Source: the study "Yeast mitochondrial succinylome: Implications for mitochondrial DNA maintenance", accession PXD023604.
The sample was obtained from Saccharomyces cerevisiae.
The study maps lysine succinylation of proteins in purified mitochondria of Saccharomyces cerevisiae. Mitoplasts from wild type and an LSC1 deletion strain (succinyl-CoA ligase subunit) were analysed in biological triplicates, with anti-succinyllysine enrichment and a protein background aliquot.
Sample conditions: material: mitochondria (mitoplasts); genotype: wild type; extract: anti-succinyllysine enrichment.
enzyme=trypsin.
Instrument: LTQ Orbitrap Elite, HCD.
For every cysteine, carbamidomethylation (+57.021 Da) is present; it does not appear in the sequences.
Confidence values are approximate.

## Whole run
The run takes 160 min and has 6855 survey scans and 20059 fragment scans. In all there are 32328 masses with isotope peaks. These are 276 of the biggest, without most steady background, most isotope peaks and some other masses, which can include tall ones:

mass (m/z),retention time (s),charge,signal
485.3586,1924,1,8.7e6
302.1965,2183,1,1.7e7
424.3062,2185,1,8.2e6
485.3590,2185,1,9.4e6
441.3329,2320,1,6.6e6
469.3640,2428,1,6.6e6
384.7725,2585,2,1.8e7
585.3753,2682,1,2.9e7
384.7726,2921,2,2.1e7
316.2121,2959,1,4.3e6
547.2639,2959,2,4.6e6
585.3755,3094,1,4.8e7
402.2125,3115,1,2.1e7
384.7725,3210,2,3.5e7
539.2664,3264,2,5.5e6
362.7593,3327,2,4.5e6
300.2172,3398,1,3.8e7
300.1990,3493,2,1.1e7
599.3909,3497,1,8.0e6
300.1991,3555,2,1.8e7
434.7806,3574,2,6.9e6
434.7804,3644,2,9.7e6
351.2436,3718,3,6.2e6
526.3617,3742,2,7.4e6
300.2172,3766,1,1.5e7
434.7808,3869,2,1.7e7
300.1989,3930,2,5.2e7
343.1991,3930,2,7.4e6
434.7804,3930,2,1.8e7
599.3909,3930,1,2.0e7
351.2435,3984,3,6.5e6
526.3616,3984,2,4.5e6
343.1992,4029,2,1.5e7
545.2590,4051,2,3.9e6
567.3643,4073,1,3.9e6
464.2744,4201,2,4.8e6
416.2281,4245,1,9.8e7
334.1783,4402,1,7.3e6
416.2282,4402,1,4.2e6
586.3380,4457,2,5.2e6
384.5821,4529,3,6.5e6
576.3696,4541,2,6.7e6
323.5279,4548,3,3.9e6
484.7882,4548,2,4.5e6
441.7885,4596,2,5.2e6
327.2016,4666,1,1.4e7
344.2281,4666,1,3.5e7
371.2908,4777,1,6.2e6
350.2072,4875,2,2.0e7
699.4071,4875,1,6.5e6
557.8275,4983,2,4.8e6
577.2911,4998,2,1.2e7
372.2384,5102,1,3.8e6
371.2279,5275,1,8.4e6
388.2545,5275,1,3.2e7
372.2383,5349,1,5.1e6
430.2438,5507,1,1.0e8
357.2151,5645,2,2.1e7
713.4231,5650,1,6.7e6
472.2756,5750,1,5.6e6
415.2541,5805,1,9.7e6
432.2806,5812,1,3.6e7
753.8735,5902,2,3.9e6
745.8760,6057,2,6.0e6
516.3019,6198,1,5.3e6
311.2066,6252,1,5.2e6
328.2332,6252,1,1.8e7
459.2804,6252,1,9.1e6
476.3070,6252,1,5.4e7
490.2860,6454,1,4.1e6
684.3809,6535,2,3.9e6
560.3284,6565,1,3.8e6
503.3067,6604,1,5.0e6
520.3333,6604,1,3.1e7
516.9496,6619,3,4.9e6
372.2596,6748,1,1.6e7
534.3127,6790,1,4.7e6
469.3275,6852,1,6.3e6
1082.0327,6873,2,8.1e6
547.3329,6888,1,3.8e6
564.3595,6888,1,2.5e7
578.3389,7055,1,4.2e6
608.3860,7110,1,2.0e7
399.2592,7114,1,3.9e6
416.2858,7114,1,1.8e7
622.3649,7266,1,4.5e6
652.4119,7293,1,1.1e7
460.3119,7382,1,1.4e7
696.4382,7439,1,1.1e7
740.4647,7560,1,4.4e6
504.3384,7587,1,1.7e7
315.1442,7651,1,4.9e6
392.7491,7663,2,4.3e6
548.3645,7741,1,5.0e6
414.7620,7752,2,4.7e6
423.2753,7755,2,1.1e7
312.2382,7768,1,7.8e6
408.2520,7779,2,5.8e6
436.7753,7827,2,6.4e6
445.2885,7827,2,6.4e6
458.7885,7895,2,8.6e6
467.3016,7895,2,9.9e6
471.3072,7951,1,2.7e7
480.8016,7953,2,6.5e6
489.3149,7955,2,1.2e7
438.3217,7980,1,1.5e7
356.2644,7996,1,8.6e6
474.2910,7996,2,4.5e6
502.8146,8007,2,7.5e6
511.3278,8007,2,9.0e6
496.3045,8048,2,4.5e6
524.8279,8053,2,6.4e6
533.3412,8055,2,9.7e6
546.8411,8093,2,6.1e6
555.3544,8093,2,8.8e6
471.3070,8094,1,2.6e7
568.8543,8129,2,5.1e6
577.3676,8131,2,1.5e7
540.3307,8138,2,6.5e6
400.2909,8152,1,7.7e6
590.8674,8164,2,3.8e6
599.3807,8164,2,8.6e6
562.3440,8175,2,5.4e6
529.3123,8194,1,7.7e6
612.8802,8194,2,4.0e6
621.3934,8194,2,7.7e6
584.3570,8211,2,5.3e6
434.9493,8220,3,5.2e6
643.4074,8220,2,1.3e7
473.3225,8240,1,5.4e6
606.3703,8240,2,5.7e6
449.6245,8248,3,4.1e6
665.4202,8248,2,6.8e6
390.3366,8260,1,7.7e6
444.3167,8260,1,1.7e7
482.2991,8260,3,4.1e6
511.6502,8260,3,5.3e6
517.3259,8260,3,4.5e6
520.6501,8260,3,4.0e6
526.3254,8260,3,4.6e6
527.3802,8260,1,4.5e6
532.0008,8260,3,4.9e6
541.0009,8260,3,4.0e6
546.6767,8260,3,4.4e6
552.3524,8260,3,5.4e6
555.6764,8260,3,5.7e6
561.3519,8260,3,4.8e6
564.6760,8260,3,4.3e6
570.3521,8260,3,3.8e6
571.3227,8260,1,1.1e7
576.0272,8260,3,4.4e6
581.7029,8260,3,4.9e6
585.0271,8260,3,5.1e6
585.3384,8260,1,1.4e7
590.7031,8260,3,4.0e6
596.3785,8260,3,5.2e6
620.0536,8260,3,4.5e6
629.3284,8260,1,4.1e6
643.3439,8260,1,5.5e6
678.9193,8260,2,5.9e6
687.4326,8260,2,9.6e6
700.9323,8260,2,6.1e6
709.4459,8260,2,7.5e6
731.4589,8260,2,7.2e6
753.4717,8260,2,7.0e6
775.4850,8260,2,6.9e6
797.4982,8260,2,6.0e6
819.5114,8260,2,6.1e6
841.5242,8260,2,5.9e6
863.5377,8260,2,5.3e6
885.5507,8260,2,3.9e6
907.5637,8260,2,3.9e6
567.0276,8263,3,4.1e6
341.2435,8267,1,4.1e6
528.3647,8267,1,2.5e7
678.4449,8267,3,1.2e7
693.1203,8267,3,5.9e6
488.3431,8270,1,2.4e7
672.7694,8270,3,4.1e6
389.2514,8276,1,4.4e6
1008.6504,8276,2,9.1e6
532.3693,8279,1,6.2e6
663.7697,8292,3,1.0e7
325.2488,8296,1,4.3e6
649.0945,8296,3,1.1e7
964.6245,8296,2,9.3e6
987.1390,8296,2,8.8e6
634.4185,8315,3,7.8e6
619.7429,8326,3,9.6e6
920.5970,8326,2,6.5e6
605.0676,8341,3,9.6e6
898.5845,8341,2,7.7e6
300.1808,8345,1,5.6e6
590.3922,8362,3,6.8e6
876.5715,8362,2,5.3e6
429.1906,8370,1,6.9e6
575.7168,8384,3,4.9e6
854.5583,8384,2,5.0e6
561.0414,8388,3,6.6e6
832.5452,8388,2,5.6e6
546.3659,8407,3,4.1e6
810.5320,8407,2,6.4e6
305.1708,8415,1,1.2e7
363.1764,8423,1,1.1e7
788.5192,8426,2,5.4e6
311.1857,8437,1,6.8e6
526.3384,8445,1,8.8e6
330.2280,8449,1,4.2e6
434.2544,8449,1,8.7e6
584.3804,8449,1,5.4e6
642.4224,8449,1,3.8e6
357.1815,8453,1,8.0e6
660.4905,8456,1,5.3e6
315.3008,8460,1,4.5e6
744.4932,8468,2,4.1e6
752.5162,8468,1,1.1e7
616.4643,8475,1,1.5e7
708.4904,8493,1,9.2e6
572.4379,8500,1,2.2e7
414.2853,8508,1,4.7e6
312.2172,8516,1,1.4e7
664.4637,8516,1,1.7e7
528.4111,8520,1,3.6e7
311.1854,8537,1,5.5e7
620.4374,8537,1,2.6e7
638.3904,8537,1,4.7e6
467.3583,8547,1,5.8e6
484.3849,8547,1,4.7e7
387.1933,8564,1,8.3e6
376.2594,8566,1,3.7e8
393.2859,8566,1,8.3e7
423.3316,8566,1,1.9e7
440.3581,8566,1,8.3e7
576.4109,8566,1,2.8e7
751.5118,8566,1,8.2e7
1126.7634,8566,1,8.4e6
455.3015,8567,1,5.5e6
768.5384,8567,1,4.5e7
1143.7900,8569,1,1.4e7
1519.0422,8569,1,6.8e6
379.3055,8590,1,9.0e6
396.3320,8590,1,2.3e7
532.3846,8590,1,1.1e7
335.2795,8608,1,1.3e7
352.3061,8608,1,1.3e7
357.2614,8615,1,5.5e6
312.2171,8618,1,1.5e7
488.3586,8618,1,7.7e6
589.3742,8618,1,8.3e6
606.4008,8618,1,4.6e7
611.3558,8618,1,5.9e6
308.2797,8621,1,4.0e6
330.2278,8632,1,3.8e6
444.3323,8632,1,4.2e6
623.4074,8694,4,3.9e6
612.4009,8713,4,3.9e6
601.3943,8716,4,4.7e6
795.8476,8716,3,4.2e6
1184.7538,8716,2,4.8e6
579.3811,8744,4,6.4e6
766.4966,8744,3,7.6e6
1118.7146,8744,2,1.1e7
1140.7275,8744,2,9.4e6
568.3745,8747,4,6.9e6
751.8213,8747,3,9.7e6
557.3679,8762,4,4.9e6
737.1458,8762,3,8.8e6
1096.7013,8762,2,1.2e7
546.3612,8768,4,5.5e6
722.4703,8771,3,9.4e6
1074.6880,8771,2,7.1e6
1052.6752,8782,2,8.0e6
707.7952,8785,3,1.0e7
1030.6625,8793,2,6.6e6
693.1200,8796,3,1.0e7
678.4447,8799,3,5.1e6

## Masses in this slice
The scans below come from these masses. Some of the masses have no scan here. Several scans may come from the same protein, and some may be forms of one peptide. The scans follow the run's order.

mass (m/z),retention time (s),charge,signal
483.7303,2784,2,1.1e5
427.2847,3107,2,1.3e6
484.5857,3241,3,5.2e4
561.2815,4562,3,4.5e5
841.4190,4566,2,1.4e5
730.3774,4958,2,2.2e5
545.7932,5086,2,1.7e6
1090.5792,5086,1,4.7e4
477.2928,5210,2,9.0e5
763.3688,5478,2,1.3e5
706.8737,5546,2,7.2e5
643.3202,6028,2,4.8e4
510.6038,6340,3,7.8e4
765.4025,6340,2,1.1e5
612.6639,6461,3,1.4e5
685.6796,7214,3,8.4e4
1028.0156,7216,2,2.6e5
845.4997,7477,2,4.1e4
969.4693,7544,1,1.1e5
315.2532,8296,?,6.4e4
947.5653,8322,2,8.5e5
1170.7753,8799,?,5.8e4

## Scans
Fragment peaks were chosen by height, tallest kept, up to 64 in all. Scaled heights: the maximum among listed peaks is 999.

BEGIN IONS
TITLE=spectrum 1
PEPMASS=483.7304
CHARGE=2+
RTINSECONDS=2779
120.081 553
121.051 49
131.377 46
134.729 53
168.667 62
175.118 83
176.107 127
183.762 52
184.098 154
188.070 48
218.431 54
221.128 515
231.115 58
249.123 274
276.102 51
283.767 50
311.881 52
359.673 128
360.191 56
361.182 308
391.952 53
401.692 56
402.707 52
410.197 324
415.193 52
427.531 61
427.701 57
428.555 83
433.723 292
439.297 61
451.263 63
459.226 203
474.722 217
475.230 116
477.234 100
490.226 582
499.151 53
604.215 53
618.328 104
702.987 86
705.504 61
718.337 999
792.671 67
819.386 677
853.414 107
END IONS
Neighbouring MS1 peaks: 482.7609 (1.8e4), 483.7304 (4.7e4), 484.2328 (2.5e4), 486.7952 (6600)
Ion assignments: 120.081 -> F immonium | 175.118 -> y_1 | 221.128 -> a_2 | 231.115 -> b_2-18 | 249.123 -> b_2 | 359.673 -> y_5^2 | 361.182 -> y_3 | 410.197 -> y_6^2 | 459.226 -> b_3-18 | 474.722 -> parent-18^2 | 477.234 -> b_3 | 490.226 -> y_4 | 718.337 -> y_5 | 819.386 -> y_6
Peptide: FTK[Succinyl]EGER [high]
Protein: Import motor subunit, mitochondrial (SSC1, P0CS90)

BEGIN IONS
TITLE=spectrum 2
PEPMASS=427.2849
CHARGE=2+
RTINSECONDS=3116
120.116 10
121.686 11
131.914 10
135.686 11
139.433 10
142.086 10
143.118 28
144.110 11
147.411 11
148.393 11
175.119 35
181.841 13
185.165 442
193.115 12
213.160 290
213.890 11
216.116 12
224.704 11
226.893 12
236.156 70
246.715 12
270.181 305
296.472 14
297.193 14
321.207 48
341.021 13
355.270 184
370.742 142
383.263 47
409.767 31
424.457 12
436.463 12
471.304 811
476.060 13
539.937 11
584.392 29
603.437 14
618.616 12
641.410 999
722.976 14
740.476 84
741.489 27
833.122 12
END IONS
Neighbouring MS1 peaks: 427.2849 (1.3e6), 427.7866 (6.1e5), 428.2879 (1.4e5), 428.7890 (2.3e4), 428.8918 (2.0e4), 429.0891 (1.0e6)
Ion assignments: 175.119 -> y_1 | 185.165 -> a_2 | 213.160 -> b_2 | 236.156 -> y_4^2 | 270.181 -> b_3 | 297.193 -> int PAK | 321.207 -> y_6^2 | 355.270 -> a_4 | 370.742 -> y_7^2 | 383.263 -> b_4 | 471.304 -> y_4 | 584.392 -> y_5 | 641.410 -> y_6 | 740.476 -> y_7
Peptide: LVGIPAKR [very high]
Protein: Import motor subunit, mitochondrial (SSC1, P0CS90)

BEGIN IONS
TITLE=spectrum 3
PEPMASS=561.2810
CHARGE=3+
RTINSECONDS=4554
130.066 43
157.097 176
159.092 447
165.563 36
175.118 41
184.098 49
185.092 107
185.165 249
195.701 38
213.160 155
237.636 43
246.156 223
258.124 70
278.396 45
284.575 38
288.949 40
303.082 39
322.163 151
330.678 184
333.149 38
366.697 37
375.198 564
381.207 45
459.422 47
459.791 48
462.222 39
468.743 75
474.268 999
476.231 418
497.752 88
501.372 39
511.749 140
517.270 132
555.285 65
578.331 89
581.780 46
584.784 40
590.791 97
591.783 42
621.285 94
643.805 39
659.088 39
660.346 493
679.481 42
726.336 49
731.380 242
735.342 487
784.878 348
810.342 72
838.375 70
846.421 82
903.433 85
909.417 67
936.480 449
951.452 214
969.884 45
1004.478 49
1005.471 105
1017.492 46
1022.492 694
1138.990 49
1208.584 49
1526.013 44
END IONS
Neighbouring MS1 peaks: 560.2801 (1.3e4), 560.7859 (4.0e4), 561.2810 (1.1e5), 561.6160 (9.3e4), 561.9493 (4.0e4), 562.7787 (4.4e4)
Ion assignments: 159.092 -> W immonium | 175.118 -> y_1 | 185.165 -> a_2 | 213.160 -> b_2 | 237.636 -> y_4^2 | 246.156 -> y_2 | 258.124 -> int AW | 322.163 -> y_5-17^2 | 330.678 -> y_5^2 | 375.198 -> y_3 | 474.268 -> y_4 | 476.231 -> b_8^2 | 511.749 -> b_9^2 | 578.331 -> b_4 | 621.285 -> y_11^2 | 660.346 -> y_5 | 726.336 -> y_12-18^2 | 731.380 -> y_6 | 735.342 -> y_12^2 | 784.878 -> y_13^2 | 846.421 -> y_7 | 903.433 -> y_8 | 951.452 -> b_8 | 1004.478 -> b_9-18 | 1005.471 -> b_9-17 | 1022.492 -> b_9
Peptide: IVK[Succinyl]HSNGDAWVEAR [very high]
Protein: Import motor subunit, mitochondrial (SSC1, P0CS90) (or a close relative)

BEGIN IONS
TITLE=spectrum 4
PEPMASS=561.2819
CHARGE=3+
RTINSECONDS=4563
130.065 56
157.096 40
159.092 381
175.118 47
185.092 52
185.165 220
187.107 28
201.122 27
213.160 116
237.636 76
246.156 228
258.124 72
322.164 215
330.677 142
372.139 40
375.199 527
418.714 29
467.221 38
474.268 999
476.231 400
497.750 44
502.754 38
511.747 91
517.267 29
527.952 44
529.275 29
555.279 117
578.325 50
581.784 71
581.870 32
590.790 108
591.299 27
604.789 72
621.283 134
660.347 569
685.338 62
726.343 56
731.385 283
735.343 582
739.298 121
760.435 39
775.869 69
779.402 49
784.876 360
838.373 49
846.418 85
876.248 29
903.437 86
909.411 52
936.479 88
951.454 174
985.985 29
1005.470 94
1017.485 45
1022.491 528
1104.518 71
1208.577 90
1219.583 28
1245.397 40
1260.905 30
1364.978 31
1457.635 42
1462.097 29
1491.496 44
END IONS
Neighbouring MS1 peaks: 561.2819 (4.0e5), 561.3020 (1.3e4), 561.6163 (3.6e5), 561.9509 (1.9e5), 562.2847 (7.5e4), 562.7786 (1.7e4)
Same precursor as scan 3 and at about the same time. Recurring here: scan 3's y_5, y_5^2, y_6, y_7, y_8, y_11^2, y_12^2 and y_13^2.
Ion assignments: 159.092 -> W immonium | 175.118 -> y_1 | 185.165 -> a_2 | 213.160 -> b_2 | 237.636 -> y_4^2 | 246.156 -> y_2 | 258.124 -> int AW | 322.164 -> y_5-17^2 | 330.677 -> y_5^2 | 375.199 -> y_3 | 418.714 -> b_7^2 | 467.221 -> b_8-18^2 | 474.268 -> y_4 | 476.231 -> b_8^2 | 511.747 -> b_9^2 | 555.279 -> parent-18^3 | 578.325 -> b_4 | 604.789 -> b_10^2 | 621.283 -> y_11^2 | 660.347 -> y_5 | 726.343 -> y_12-18^2 | 731.385 -> y_6 | 735.343 -> y_12^2 | 775.869 -> y_13-18^2 | 779.402 -> b_6 | 784.876 -> y_13^2 | 846.418 -> y_7 | 903.437 -> y_8 | 951.454 -> b_8 | 1005.470 -> b_9-17 | 1017.485 -> y_9 | 1022.491 -> b_9 | 1104.518 -> y_10 | 1208.577 -> b_10
Peptide: IVK[Succinyl]HSNGDAWVEAR [very high]
Protein: Import motor subunit, mitochondrial (SSC1, P0CS90) (or a close relative)

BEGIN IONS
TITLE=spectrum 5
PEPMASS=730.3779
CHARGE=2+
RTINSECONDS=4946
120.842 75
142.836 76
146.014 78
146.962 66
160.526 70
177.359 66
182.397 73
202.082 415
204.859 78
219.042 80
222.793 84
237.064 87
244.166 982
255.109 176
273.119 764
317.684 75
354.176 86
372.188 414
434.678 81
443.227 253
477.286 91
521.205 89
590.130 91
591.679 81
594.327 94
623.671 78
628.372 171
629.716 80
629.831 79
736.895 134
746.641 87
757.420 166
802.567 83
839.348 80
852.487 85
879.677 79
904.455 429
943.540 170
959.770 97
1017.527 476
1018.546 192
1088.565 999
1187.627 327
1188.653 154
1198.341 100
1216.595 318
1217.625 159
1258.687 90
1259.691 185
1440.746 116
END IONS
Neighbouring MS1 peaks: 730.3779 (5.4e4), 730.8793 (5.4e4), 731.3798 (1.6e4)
Ion assignments: 202.082 -> b_2 | 244.166 -> y_2 | 255.109 -> b_3-18 | 273.119 -> b_3 | 354.176 -> b_4-18 | 372.188 -> b_4 | 443.227 -> b_5 | 594.327 -> y_10^2 | 628.372 -> y_5 | 629.831 -> y_11^2 | 757.420 -> y_6 | 904.455 -> y_7 | 1017.527 -> y_8 | 1088.565 -> y_9 | 1187.627 -> y_10 | 1216.595 -> b_11 | 1258.687 -> y_11
Peptide: NSAVAIM[Oxidation]EGK[Succinyl]VPK [high]
Protein: Import motor subunit, mitochondrial (SSC1, P0CS90)

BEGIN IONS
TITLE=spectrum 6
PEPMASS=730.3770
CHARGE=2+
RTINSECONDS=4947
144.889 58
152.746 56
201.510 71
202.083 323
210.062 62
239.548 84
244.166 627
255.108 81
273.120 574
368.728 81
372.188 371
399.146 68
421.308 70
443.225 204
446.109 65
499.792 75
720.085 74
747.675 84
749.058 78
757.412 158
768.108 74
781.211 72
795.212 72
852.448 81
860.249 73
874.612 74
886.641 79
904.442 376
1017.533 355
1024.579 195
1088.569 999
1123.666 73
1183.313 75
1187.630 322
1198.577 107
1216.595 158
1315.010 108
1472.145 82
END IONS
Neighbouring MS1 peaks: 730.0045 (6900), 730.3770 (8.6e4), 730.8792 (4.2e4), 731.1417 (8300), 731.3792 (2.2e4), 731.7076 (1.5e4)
Same precursor as scan 5 and at about the same time. The peaks in common include that scan's b_5, b_11, y_2, y_6, y_7, y_8, y_9 and y_10.
Ion assignments: 202.083 -> b_2 | 244.166 -> y_2 | 255.108 -> b_3-18 | 273.120 -> b_3 | 372.188 -> b_4 | 443.225 -> b_5 | 757.412 -> y_6 | 904.442 -> y_7 | 1017.533 -> y_8 | 1088.569 -> y_9 | 1187.630 -> y_10 | 1198.577 -> b_11-18 | 1216.595 -> b_11
Peptide: NSAVAIM[Oxidation]EGK[Succinyl]VPK [high]
Protein: Import motor subunit, mitochondrial (SSC1, P0CS90)

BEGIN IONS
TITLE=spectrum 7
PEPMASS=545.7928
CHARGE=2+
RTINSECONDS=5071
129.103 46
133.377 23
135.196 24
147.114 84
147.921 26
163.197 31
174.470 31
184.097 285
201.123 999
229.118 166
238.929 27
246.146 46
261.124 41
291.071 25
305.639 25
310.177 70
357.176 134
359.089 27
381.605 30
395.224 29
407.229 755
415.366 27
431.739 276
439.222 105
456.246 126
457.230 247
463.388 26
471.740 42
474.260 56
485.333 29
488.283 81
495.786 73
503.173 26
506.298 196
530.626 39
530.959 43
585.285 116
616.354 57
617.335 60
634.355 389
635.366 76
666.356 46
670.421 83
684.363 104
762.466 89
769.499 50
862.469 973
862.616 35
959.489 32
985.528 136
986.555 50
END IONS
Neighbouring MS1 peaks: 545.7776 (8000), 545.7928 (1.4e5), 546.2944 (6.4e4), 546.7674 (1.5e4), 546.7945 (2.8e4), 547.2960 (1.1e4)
Ion assignments: 129.103 -> y_1-18 | 147.114 -> y_1 | 201.123 -> a_2 | 229.118 -> b_2 | 261.124 -> int PY | 310.177 -> y_2 | 357.176 -> int K[Succinyl]Q | 407.229 -> y_3 | 431.739 -> y_6^2 | 439.222 -> b_3-18 | 456.246 -> int K[Succinyl]QV | 457.230 -> b_3 | 488.283 -> y_7^2 | 506.298 -> y_4 | 585.285 -> b_4 | 617.335 -> y_5-17 | 634.355 -> y_5 | 666.356 -> b_5-18 | 684.363 -> b_5 | 862.469 -> y_6
Peptide: DIK[Succinyl]QVPYK [very high]
Protein: Import motor subunit, mitochondrial (SSC1, P0CS90)

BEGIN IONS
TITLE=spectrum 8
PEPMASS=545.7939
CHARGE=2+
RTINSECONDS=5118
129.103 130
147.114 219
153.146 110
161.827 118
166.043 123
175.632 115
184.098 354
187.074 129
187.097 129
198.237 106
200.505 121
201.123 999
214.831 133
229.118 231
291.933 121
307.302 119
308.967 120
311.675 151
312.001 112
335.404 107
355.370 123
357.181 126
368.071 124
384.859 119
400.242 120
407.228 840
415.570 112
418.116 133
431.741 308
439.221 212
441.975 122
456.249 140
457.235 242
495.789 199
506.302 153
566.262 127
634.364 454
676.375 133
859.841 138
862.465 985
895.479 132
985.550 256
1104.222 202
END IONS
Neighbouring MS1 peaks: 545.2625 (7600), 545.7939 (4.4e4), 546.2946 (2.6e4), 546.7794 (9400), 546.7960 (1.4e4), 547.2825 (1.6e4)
The same precursor as scan 7. Shared peaks include that scan's b_2, b_3, y_1, y_3, y_4, y_5, y_6 and y_6^2.
Ion assignments: 129.103 -> y_1-18 | 147.114 -> y_1 | 201.123 -> a_2 | 229.118 -> b_2 | 357.181 -> int K[Succinyl]Q | 407.228 -> y_3 | 431.741 -> y_6^2 | 439.221 -> b_3-18 | 456.249 -> int K[Succinyl]QV | 457.235 -> b_3 | 506.302 -> y_4 | 634.364 -> y_5 | 862.465 -> y_6
Peptide: DIK[Succinyl]QVPYK [very high]
Protein: Import motor subunit, mitochondrial (SSC1, P0CS90)

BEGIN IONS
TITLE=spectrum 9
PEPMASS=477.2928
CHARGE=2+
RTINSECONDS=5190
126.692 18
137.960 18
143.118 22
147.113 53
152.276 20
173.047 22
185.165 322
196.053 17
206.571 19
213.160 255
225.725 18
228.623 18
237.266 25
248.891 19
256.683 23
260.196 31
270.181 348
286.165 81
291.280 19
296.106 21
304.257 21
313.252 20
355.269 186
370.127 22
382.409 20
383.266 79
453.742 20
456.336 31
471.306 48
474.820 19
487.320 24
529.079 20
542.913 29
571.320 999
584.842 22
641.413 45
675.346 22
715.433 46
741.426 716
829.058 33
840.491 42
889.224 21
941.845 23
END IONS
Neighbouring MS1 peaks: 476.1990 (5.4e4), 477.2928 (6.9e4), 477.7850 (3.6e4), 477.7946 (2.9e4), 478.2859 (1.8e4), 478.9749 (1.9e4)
Against scan 2, this peptide measures about 100.02 Da heavier. Shared peaks include scan 2's b_2, b_3 and b_4. Moved by the same mass, divided by the ion's charge: that scan's y_4 to 571.320, y_4^2 to 286.165, y_6 to 741.426, y_7 to 840.491.
Ion assignments: 185.165 -> a_2 | 213.160 -> b_2 | 270.181 -> b_3 | 286.165 -> y_4^2 | 355.269 -> a_4 | 383.266 -> b_4 | 571.320 -> y_4 | 741.426 -> y_6 | 840.491 -> y_7
Peptide: LVGIPAK[Succinyl]R [high]
Protein: Import motor subunit, mitochondrial (SSC1, P0CS90)

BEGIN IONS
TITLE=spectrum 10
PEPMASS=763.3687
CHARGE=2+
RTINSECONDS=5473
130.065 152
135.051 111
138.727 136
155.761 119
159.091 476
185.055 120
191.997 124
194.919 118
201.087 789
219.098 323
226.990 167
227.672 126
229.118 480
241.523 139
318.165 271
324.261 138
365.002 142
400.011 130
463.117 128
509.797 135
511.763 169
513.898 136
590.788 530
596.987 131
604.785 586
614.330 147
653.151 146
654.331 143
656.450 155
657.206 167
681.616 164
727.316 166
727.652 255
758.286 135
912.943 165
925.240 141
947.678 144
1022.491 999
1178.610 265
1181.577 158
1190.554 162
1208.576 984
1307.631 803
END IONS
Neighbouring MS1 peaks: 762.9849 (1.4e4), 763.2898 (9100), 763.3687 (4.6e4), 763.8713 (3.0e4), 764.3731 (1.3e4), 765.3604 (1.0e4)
Ion assignments: 159.091 -> W immonium | 201.087 -> y_2-18 | 219.098 -> y_2 | 229.118 -> int VE | 318.165 -> y_3 | 604.785 -> b_10^2 | 654.331 -> b_11^2 | 1022.491 -> b_9 | 1190.554 -> b_10-18 | 1208.576 -> b_10 | 1307.631 -> b_11
Peptide: IVK[Succinyl]HSNGDAWVEA [low]
Protein: Import motor subunit, mitochondrial (SSC1, P0CS90) (or a close relative), if the peptide is right

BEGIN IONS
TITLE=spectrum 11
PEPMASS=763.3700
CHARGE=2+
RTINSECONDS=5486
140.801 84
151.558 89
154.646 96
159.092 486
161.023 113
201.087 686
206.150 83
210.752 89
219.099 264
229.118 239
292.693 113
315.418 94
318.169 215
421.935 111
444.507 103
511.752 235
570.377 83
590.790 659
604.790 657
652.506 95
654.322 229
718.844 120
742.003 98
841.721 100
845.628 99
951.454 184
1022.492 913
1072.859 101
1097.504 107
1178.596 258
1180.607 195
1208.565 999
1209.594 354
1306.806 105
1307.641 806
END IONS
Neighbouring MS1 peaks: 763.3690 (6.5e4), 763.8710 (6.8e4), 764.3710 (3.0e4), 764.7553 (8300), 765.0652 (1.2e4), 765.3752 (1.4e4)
Ion assignments: 159.092 -> W immonium | 201.087 -> y_2-18 | 219.099 -> y_2 | 229.118 -> int VE | 318.169 -> y_3 | 511.752 -> b_9^2 | 604.790 -> b_10^2 | 654.322 -> b_11^2 | 718.844 -> b_12^2 | 951.454 -> b_8 | 1022.492 -> b_9 | 1208.565 -> b_10 | 1307.641 -> b_11
Peptide: IVK[Succinyl]HSNGDAWVEA [low]
Protein: Import motor subunit, mitochondrial (SSC1, P0CS90) (or a close relative), if the peptide is right

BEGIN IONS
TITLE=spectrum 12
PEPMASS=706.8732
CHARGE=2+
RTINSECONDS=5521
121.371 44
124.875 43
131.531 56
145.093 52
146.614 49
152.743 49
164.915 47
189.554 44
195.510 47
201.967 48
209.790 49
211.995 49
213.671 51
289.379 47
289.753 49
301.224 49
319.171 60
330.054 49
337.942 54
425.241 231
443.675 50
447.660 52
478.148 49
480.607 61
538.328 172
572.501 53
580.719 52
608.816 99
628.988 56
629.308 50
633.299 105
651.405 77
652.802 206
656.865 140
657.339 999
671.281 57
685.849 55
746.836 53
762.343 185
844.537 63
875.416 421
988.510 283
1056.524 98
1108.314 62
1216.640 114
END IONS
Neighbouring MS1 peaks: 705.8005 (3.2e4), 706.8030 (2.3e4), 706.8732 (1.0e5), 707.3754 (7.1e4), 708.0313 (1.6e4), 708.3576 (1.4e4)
Ion assignments: 319.171 -> y_3 | 425.241 -> b_3 | 538.328 -> b_4 | 608.816 -> y_10^2 | 633.299 -> y_6 | 651.405 -> b_5 | 657.339 -> y_11^2 | 762.343 -> y_7 | 875.416 -> y_8 | 988.510 -> y_9 | 1216.640 -> y_10
Peptide: VPK[Succinyl]IIENAEGSR [very high]
Protein: Import motor subunit, mitochondrial (SSC1, P0CS90)

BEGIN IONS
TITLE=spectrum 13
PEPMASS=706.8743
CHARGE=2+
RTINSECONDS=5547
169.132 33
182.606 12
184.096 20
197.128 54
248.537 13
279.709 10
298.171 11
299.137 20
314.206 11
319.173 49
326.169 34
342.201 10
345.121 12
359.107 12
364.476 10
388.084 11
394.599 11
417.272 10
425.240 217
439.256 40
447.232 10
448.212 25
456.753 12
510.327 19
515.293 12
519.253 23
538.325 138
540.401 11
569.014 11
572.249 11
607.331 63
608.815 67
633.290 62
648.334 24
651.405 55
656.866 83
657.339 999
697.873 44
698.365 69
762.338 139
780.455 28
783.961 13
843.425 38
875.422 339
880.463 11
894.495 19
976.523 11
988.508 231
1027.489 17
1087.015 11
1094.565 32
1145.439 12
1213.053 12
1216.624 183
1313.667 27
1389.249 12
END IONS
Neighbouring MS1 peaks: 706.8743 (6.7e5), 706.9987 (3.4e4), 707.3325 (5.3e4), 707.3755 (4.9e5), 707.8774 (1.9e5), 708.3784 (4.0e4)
The same precursor as scan 12 and at about the same time. The peaks in common include scan 12's y_3, y_6, y_7, y_8, y_9, y_10, y_10^2 and y_11^2.
Ion assignments: 169.132 -> a_2 | 197.128 -> b_2 | 314.206 -> int K[Succinyl]I-28 | 319.173 -> y_3 | 326.169 -> int PK[Succinyl] | 342.201 -> int K[Succinyl]I | 425.240 -> b_3 | 439.256 -> int PK[Succinyl]I | 448.212 -> y_4 | 510.327 -> a_4 | 519.253 -> y_5 | 538.325 -> b_4 | 608.815 -> y_10^2 | 633.290 -> y_6 | 648.334 -> y_11-18^2 | 651.405 -> b_5 | 657.339 -> y_11^2 | 697.873 -> parent-18^2 | 698.365 -> parent-17^2 | 762.338 -> y_7 | 780.455 -> b_6 | 875.422 -> y_8 | 894.495 -> b_7 | 988.508 -> y_9 | 1094.565 -> b_9 | 1216.624 -> y_10 | 1313.667 -> y_11
Peptide: VPK[Succinyl]IIENAEGSR [very high]
Protein: Import motor subunit, mitochondrial (SSC1, P0CS90)

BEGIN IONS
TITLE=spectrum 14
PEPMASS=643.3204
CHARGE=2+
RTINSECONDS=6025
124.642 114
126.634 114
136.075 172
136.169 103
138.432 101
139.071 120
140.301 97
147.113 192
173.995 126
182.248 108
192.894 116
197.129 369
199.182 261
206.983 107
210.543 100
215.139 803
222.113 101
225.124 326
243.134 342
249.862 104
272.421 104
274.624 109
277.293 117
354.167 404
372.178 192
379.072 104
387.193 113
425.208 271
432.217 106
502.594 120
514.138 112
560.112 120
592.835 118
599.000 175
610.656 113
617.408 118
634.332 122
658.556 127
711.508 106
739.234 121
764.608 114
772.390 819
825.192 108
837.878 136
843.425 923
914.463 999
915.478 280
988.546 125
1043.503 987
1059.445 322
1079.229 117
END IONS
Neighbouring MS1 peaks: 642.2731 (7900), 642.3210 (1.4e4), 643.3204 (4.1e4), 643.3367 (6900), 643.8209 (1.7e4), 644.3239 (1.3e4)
Ion assignments: 136.075 -> Y immonium | 147.113 -> y_1 | 215.139 -> a_2 | 225.124 -> b_2-18 | 243.134 -> b_2 | 354.167 -> b_3-18 | 372.178 -> b_3 | 425.208 -> b_4-18 | 772.390 -> y_5 | 843.425 -> y_6 | 914.463 -> y_7 | 1043.503 -> y_8
Peptide: ELEAASK[Succinyl]FYK [moderate]; else ELEAASKFYK[Succinyl] [very low]
The peaks do not settle the modification site.
Protein: Mitochondrial import receptor subunit TOM20 (TOM20, P35180)

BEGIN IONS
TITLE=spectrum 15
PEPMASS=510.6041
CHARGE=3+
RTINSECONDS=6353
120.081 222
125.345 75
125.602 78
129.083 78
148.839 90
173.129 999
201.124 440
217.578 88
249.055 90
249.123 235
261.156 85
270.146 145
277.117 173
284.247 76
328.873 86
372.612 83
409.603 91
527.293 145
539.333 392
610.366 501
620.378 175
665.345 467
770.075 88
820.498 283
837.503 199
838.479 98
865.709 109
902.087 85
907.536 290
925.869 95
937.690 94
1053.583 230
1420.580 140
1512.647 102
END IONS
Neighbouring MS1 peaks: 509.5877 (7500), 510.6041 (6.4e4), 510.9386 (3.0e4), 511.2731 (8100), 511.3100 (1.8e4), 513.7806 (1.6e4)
Ion assignments: 120.081 -> F immonium | 173.129 -> a_2 | 201.124 -> b_2 | 249.123 -> int FE-28 | 277.117 -> int FE | 527.293 -> y_10^2 | 539.333 -> y_5 | 610.366 -> y_6 | 665.345 -> y_12^2 | 837.503 -> y_8 | 1053.583 -> y_10
Peptide: SLFEDTNLAAIHAK [high]
Protein: Histone H3 (HHT1, P61830)

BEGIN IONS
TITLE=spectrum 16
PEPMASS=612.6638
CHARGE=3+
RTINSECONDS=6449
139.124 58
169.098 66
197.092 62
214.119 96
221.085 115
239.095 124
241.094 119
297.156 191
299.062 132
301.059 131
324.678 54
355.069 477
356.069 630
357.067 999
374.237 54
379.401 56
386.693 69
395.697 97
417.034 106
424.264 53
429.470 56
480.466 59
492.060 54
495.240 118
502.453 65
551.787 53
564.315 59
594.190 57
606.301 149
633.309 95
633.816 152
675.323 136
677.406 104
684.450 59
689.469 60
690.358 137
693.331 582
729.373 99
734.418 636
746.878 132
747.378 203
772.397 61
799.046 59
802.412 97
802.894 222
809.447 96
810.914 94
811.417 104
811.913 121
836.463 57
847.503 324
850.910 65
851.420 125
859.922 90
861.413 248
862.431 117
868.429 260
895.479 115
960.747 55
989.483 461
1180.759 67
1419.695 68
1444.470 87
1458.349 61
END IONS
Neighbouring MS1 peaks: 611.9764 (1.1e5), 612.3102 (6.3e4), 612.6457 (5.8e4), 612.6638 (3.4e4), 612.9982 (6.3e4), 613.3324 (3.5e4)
Ion assignments: 297.156 -> int PAQ | 374.237 -> y_3 | 386.693 -> b_7-18^2 | 395.697 -> b_7^2 | 495.240 -> b_9^2 | 551.787 -> b_10^2 | 606.301 -> b_5 | 675.323 -> b_6-18 | 677.406 -> y_6 | 693.331 -> b_6 | 734.418 -> y_7 | 847.503 -> y_8 | 861.413 -> b_8 | 989.483 -> b_9
Peptide: RGQTYSPAQIGGFVLNK [very high]
Protein: Import motor subunit, mitochondrial (SSC1, P0CS90)

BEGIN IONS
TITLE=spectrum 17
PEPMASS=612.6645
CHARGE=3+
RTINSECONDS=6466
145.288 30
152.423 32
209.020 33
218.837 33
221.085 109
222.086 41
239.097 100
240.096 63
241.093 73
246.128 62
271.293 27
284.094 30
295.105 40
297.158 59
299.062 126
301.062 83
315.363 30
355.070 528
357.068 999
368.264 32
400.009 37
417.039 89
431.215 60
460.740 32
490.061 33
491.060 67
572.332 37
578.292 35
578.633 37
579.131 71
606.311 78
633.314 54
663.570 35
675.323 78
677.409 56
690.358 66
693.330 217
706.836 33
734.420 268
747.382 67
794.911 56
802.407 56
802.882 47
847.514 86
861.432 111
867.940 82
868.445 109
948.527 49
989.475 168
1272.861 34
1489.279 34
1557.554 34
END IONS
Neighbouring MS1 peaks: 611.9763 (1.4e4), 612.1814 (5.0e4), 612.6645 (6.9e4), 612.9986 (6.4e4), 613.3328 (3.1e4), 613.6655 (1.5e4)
Same precursor as scan 16 and at about the same time. The peaks in common include scan 16's b_5, b_6, b_8, b_9, y_6, y_7 and y_8.
Ion assignments: 297.158 -> int PAQ | 431.215 -> b_8^2 | 572.332 -> y_11^2 | 606.311 -> b_5 | 675.323 -> b_6-18 | 677.409 -> y_6 | 693.330 -> b_6 | 734.420 -> y_7 | 847.514 -> y_8 | 861.432 -> b_8 | 989.475 -> b_9
Peptide: RGQTYSPAQIGGFVLNK [high]
Protein: Import motor subunit, mitochondrial (SSC1, P0CS90)

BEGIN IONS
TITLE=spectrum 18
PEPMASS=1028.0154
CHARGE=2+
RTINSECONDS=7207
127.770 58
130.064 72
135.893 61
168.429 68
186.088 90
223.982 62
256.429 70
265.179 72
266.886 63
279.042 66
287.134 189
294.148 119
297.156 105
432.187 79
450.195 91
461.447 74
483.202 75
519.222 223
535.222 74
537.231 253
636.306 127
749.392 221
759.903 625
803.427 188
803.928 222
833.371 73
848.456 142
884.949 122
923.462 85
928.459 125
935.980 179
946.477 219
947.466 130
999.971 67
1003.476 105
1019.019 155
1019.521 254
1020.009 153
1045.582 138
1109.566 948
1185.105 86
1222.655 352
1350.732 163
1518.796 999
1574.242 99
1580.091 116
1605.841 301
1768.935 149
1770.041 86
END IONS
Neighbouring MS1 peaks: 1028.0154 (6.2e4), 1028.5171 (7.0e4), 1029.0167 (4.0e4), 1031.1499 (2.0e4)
Ion assignments: 186.088 -> b_2 | 287.134 -> b_3 | 294.148 -> y_2 | 297.156 -> int PAQ | 432.187 -> b_4-18 | 450.195 -> b_4 | 519.222 -> b_5-18 | 537.231 -> b_5 | 636.306 -> y_4 | 749.392 -> y_5 | 759.903 -> y_13^2 | 803.427 -> y_14^2 | 803.928 -> y_14^2 isotope | 833.371 -> b_8 | 848.456 -> y_6 | 884.949 -> y_15^2 | 928.459 -> b_9-18 | 946.477 -> b_9 | 1003.476 -> b_10 | 1019.019 -> parent-18^2 | 1019.521 -> parent-17^2 | 1109.566 -> y_9 | 1222.655 -> y_10 | 1350.732 -> y_11 | 1518.796 -> y_13 | 1605.841 -> y_14
Peptide: GQTYSPAQIGGFVLNK[Succinyl]M[Oxidation]K [very high]
Protein: Import motor subunit, mitochondrial (SSC1, P0CS90)

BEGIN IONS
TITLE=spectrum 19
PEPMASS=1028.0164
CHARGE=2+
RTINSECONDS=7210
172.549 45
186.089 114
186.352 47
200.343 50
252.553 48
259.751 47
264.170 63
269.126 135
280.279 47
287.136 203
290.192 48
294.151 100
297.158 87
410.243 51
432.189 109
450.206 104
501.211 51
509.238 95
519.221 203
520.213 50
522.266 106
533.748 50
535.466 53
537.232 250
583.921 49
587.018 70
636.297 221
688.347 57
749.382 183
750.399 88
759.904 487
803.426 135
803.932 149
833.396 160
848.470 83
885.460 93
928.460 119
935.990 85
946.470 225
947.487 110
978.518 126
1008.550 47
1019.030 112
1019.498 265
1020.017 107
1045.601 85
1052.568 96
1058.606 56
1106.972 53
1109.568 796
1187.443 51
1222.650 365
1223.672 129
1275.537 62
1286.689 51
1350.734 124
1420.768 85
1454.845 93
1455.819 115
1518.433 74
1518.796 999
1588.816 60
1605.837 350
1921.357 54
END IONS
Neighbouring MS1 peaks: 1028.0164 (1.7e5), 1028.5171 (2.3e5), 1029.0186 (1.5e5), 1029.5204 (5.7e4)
Same precursor as scan 18 and at about the same time. Recurring here: that scan's y_6, y_9, y_10, y_11, y_13, y_13^2, y_14 and y_14^2.
Ion assignments: 186.089 -> b_2 | 269.126 -> b_3-18 | 287.136 -> b_3 | 294.151 -> y_2 | 297.158 -> int PAQ | 410.243 -> int PAQI | 432.189 -> b_4-18 | 450.206 -> b_4 | 509.238 -> a_5 | 519.221 -> b_5-18 | 520.213 -> b_5-17 | 522.266 -> y_3 | 537.232 -> b_5 | 636.297 -> y_4 | 749.382 -> y_5 | 759.904 -> y_13^2 | 803.426 -> y_14^2 | 803.932 -> y_14^2 isotope | 848.470 -> y_6 | 928.460 -> b_9-18 | 946.470 -> b_9 | 1019.498 -> parent-17^2 | 1109.568 -> y_9 | 1222.650 -> y_10 | 1350.734 -> y_11 | 1518.796 -> y_13 | 1588.816 -> y_14-17 | 1605.837 -> y_14
Peptide: GQTYSPAQIGGFVLNK[Succinyl]M[Oxidation]K [very high]
Protein: Import motor subunit, mitochondrial (SSC1, P0CS90)

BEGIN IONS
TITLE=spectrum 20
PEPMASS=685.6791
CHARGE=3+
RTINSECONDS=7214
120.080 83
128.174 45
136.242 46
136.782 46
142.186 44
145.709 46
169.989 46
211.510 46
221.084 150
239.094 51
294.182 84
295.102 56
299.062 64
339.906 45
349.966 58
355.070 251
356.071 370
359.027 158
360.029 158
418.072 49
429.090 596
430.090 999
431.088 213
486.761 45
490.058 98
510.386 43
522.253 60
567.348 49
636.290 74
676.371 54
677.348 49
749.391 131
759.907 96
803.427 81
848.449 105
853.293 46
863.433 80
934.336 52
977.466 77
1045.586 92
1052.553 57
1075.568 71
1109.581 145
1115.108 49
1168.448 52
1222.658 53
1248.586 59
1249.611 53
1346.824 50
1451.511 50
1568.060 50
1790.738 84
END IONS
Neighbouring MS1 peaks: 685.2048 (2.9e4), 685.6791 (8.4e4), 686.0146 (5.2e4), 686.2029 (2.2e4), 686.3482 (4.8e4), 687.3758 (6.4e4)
The same neutral mass as scan 18, in a different charge state and at about the same time. Shared peaks include that scan's y_5, y_6, y_9, y_10, y_13^2 and y_14^2.
Ion assignments: 120.080 -> F immonium | 522.253 -> y_3 | 749.391 -> y_5 | 759.907 -> y_13^2 | 803.427 -> y_14^2 | 848.449 -> y_6 | 1052.553 -> y_8 | 1109.581 -> y_9 | 1222.658 -> y_10
Peptide: GQTYSPAQIGGFVLNK[Succinyl]M[Oxidation]K [low]; else GQTYSPAQIGGFVLNKM[Oxidation]K[Succinyl] [low]
The peaks do not settle the modification site.
Protein: Import motor subunit, mitochondrial (SSC1, P0CS90)

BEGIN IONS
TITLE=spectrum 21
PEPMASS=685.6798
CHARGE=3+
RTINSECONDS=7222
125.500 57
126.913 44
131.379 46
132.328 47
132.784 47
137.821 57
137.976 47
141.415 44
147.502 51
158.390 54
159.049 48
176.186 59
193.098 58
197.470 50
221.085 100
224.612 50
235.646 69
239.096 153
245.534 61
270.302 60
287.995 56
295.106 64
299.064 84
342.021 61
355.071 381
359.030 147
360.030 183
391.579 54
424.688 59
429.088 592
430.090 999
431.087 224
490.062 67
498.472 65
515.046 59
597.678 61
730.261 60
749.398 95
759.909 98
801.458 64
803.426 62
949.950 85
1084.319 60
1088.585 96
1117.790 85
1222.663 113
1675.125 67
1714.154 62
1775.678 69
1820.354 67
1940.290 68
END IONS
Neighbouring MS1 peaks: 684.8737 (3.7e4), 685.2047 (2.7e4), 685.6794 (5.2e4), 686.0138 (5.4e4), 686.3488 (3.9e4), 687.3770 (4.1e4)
The same neutral mass as scan 19, in a different charge state and at about the same time. A modification may sit on another residue here, which would move the fragments between the two sites. The peaks in common include scan 19's y_5, y_10, y_13^2 and y_14^2.
Ion assignments: 749.398 -> y_5 | 759.909 -> y_13^2 | 803.426 -> y_14^2 | 1222.663 -> y_10
Peptide: GQTYSPAQIGGFVLNKM[Oxidation]K[Succinyl] [low]
Protein: Import motor subunit, mitochondrial (SSC1, P0CS90), if the peptide is right

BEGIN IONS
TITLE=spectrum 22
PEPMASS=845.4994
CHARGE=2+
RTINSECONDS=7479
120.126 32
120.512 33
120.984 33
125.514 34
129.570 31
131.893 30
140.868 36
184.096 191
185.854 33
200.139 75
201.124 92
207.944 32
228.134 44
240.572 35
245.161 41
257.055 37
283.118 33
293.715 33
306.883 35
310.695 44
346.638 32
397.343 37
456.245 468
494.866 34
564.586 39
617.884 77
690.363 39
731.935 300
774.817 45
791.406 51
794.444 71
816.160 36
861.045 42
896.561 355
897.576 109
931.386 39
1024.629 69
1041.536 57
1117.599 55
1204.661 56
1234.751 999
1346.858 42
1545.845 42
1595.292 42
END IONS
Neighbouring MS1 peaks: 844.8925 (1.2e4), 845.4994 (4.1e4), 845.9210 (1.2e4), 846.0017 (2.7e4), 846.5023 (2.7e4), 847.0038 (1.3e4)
Ion assignments: 200.139 -> a_2 | 228.134 -> b_2 | 456.245 -> b_3 | 617.884 -> y_11^2 | 731.935 -> y_12^2 | 794.444 -> b_6 | 896.561 -> y_8 | 1024.629 -> y_9 | 1234.751 -> y_11
Peptide: NIK[Succinyl]PLQPGELILVR [high]
Protein: Small ribosomal subunit protein uS8m (MRPS8, Q03799)

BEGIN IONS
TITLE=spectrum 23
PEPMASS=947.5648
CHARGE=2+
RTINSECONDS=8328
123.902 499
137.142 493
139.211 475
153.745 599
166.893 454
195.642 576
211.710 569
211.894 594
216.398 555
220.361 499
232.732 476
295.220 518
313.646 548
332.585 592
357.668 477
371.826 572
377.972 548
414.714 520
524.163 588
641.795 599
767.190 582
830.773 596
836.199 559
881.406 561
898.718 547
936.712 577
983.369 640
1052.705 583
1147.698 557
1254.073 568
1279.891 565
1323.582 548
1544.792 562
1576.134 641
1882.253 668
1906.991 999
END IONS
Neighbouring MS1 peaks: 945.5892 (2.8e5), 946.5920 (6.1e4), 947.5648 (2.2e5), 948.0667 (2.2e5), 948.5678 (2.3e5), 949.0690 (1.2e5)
Ion assignments: nothing assigned
Peptide: unassigned

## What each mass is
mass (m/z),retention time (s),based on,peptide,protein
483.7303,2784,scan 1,FTK[Succinyl]EGER,SSC1
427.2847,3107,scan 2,LVGIPAKR,SSC1
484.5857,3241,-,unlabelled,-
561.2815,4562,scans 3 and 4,IVK[Succinyl]HSNGDAWVEAR,SSC1 (or a close relative)
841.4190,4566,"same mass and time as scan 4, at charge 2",IVK[Succinyl]HSNGDAWVEAR,SSC1 (or a close relative)
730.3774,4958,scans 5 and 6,NSAVAIM[Oxidation]EGK[Succinyl]VPK,SSC1
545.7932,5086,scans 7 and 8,DIK[Succinyl]QVPYK,SSC1
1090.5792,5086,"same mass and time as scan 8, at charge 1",DIK[Succinyl]QVPYK,SSC1
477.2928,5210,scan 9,LVGIPAK[Succinyl]R,SSC1
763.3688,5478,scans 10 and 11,IVK[Succinyl]HSNGDAWVEA (only a guess),"SSC1 (or a close relative), if the peptide is right"
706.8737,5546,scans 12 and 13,VPK[Succinyl]IIENAEGSR,SSC1
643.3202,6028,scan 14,ELEAASK[Succinyl]FYK (site uncertain),TOM20
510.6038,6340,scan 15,SLFEDTNLAAIHAK,HHT1
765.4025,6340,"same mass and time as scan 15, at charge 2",SLFEDTNLAAIHAK,HHT1
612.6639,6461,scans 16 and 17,RGQTYSPAQIGGFVLNK,SSC1
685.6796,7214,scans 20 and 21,GQTYSPAQIGGFVLNK[Succinyl]M[Oxidation]K (site uncertain),SSC1
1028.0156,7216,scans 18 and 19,GQTYSPAQIGGFVLNK[Succinyl]M[Oxidation]K,SSC1
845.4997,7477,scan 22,NIK[Succinyl]PLQPGELILVR,MRPS8
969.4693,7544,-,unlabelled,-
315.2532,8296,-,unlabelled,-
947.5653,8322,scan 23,"likely an ethoxylated polymer, one of a series with steps of C2H4O",-
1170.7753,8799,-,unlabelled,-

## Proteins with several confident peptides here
- Scans 1, 2, 3, 4, 5, 6, 7, 8, 9, 12, 13, 16, 17, 18, 19 and 20: 8 peptides of Import motor subunit, mitochondrial (SSC1, P0CS90). These scans cover residues 41-62, 70-84 and 113-152 of its 654 residues. 1 of the peptides could also come from a close relative. Scans 10, 11 and 21 may belong here too.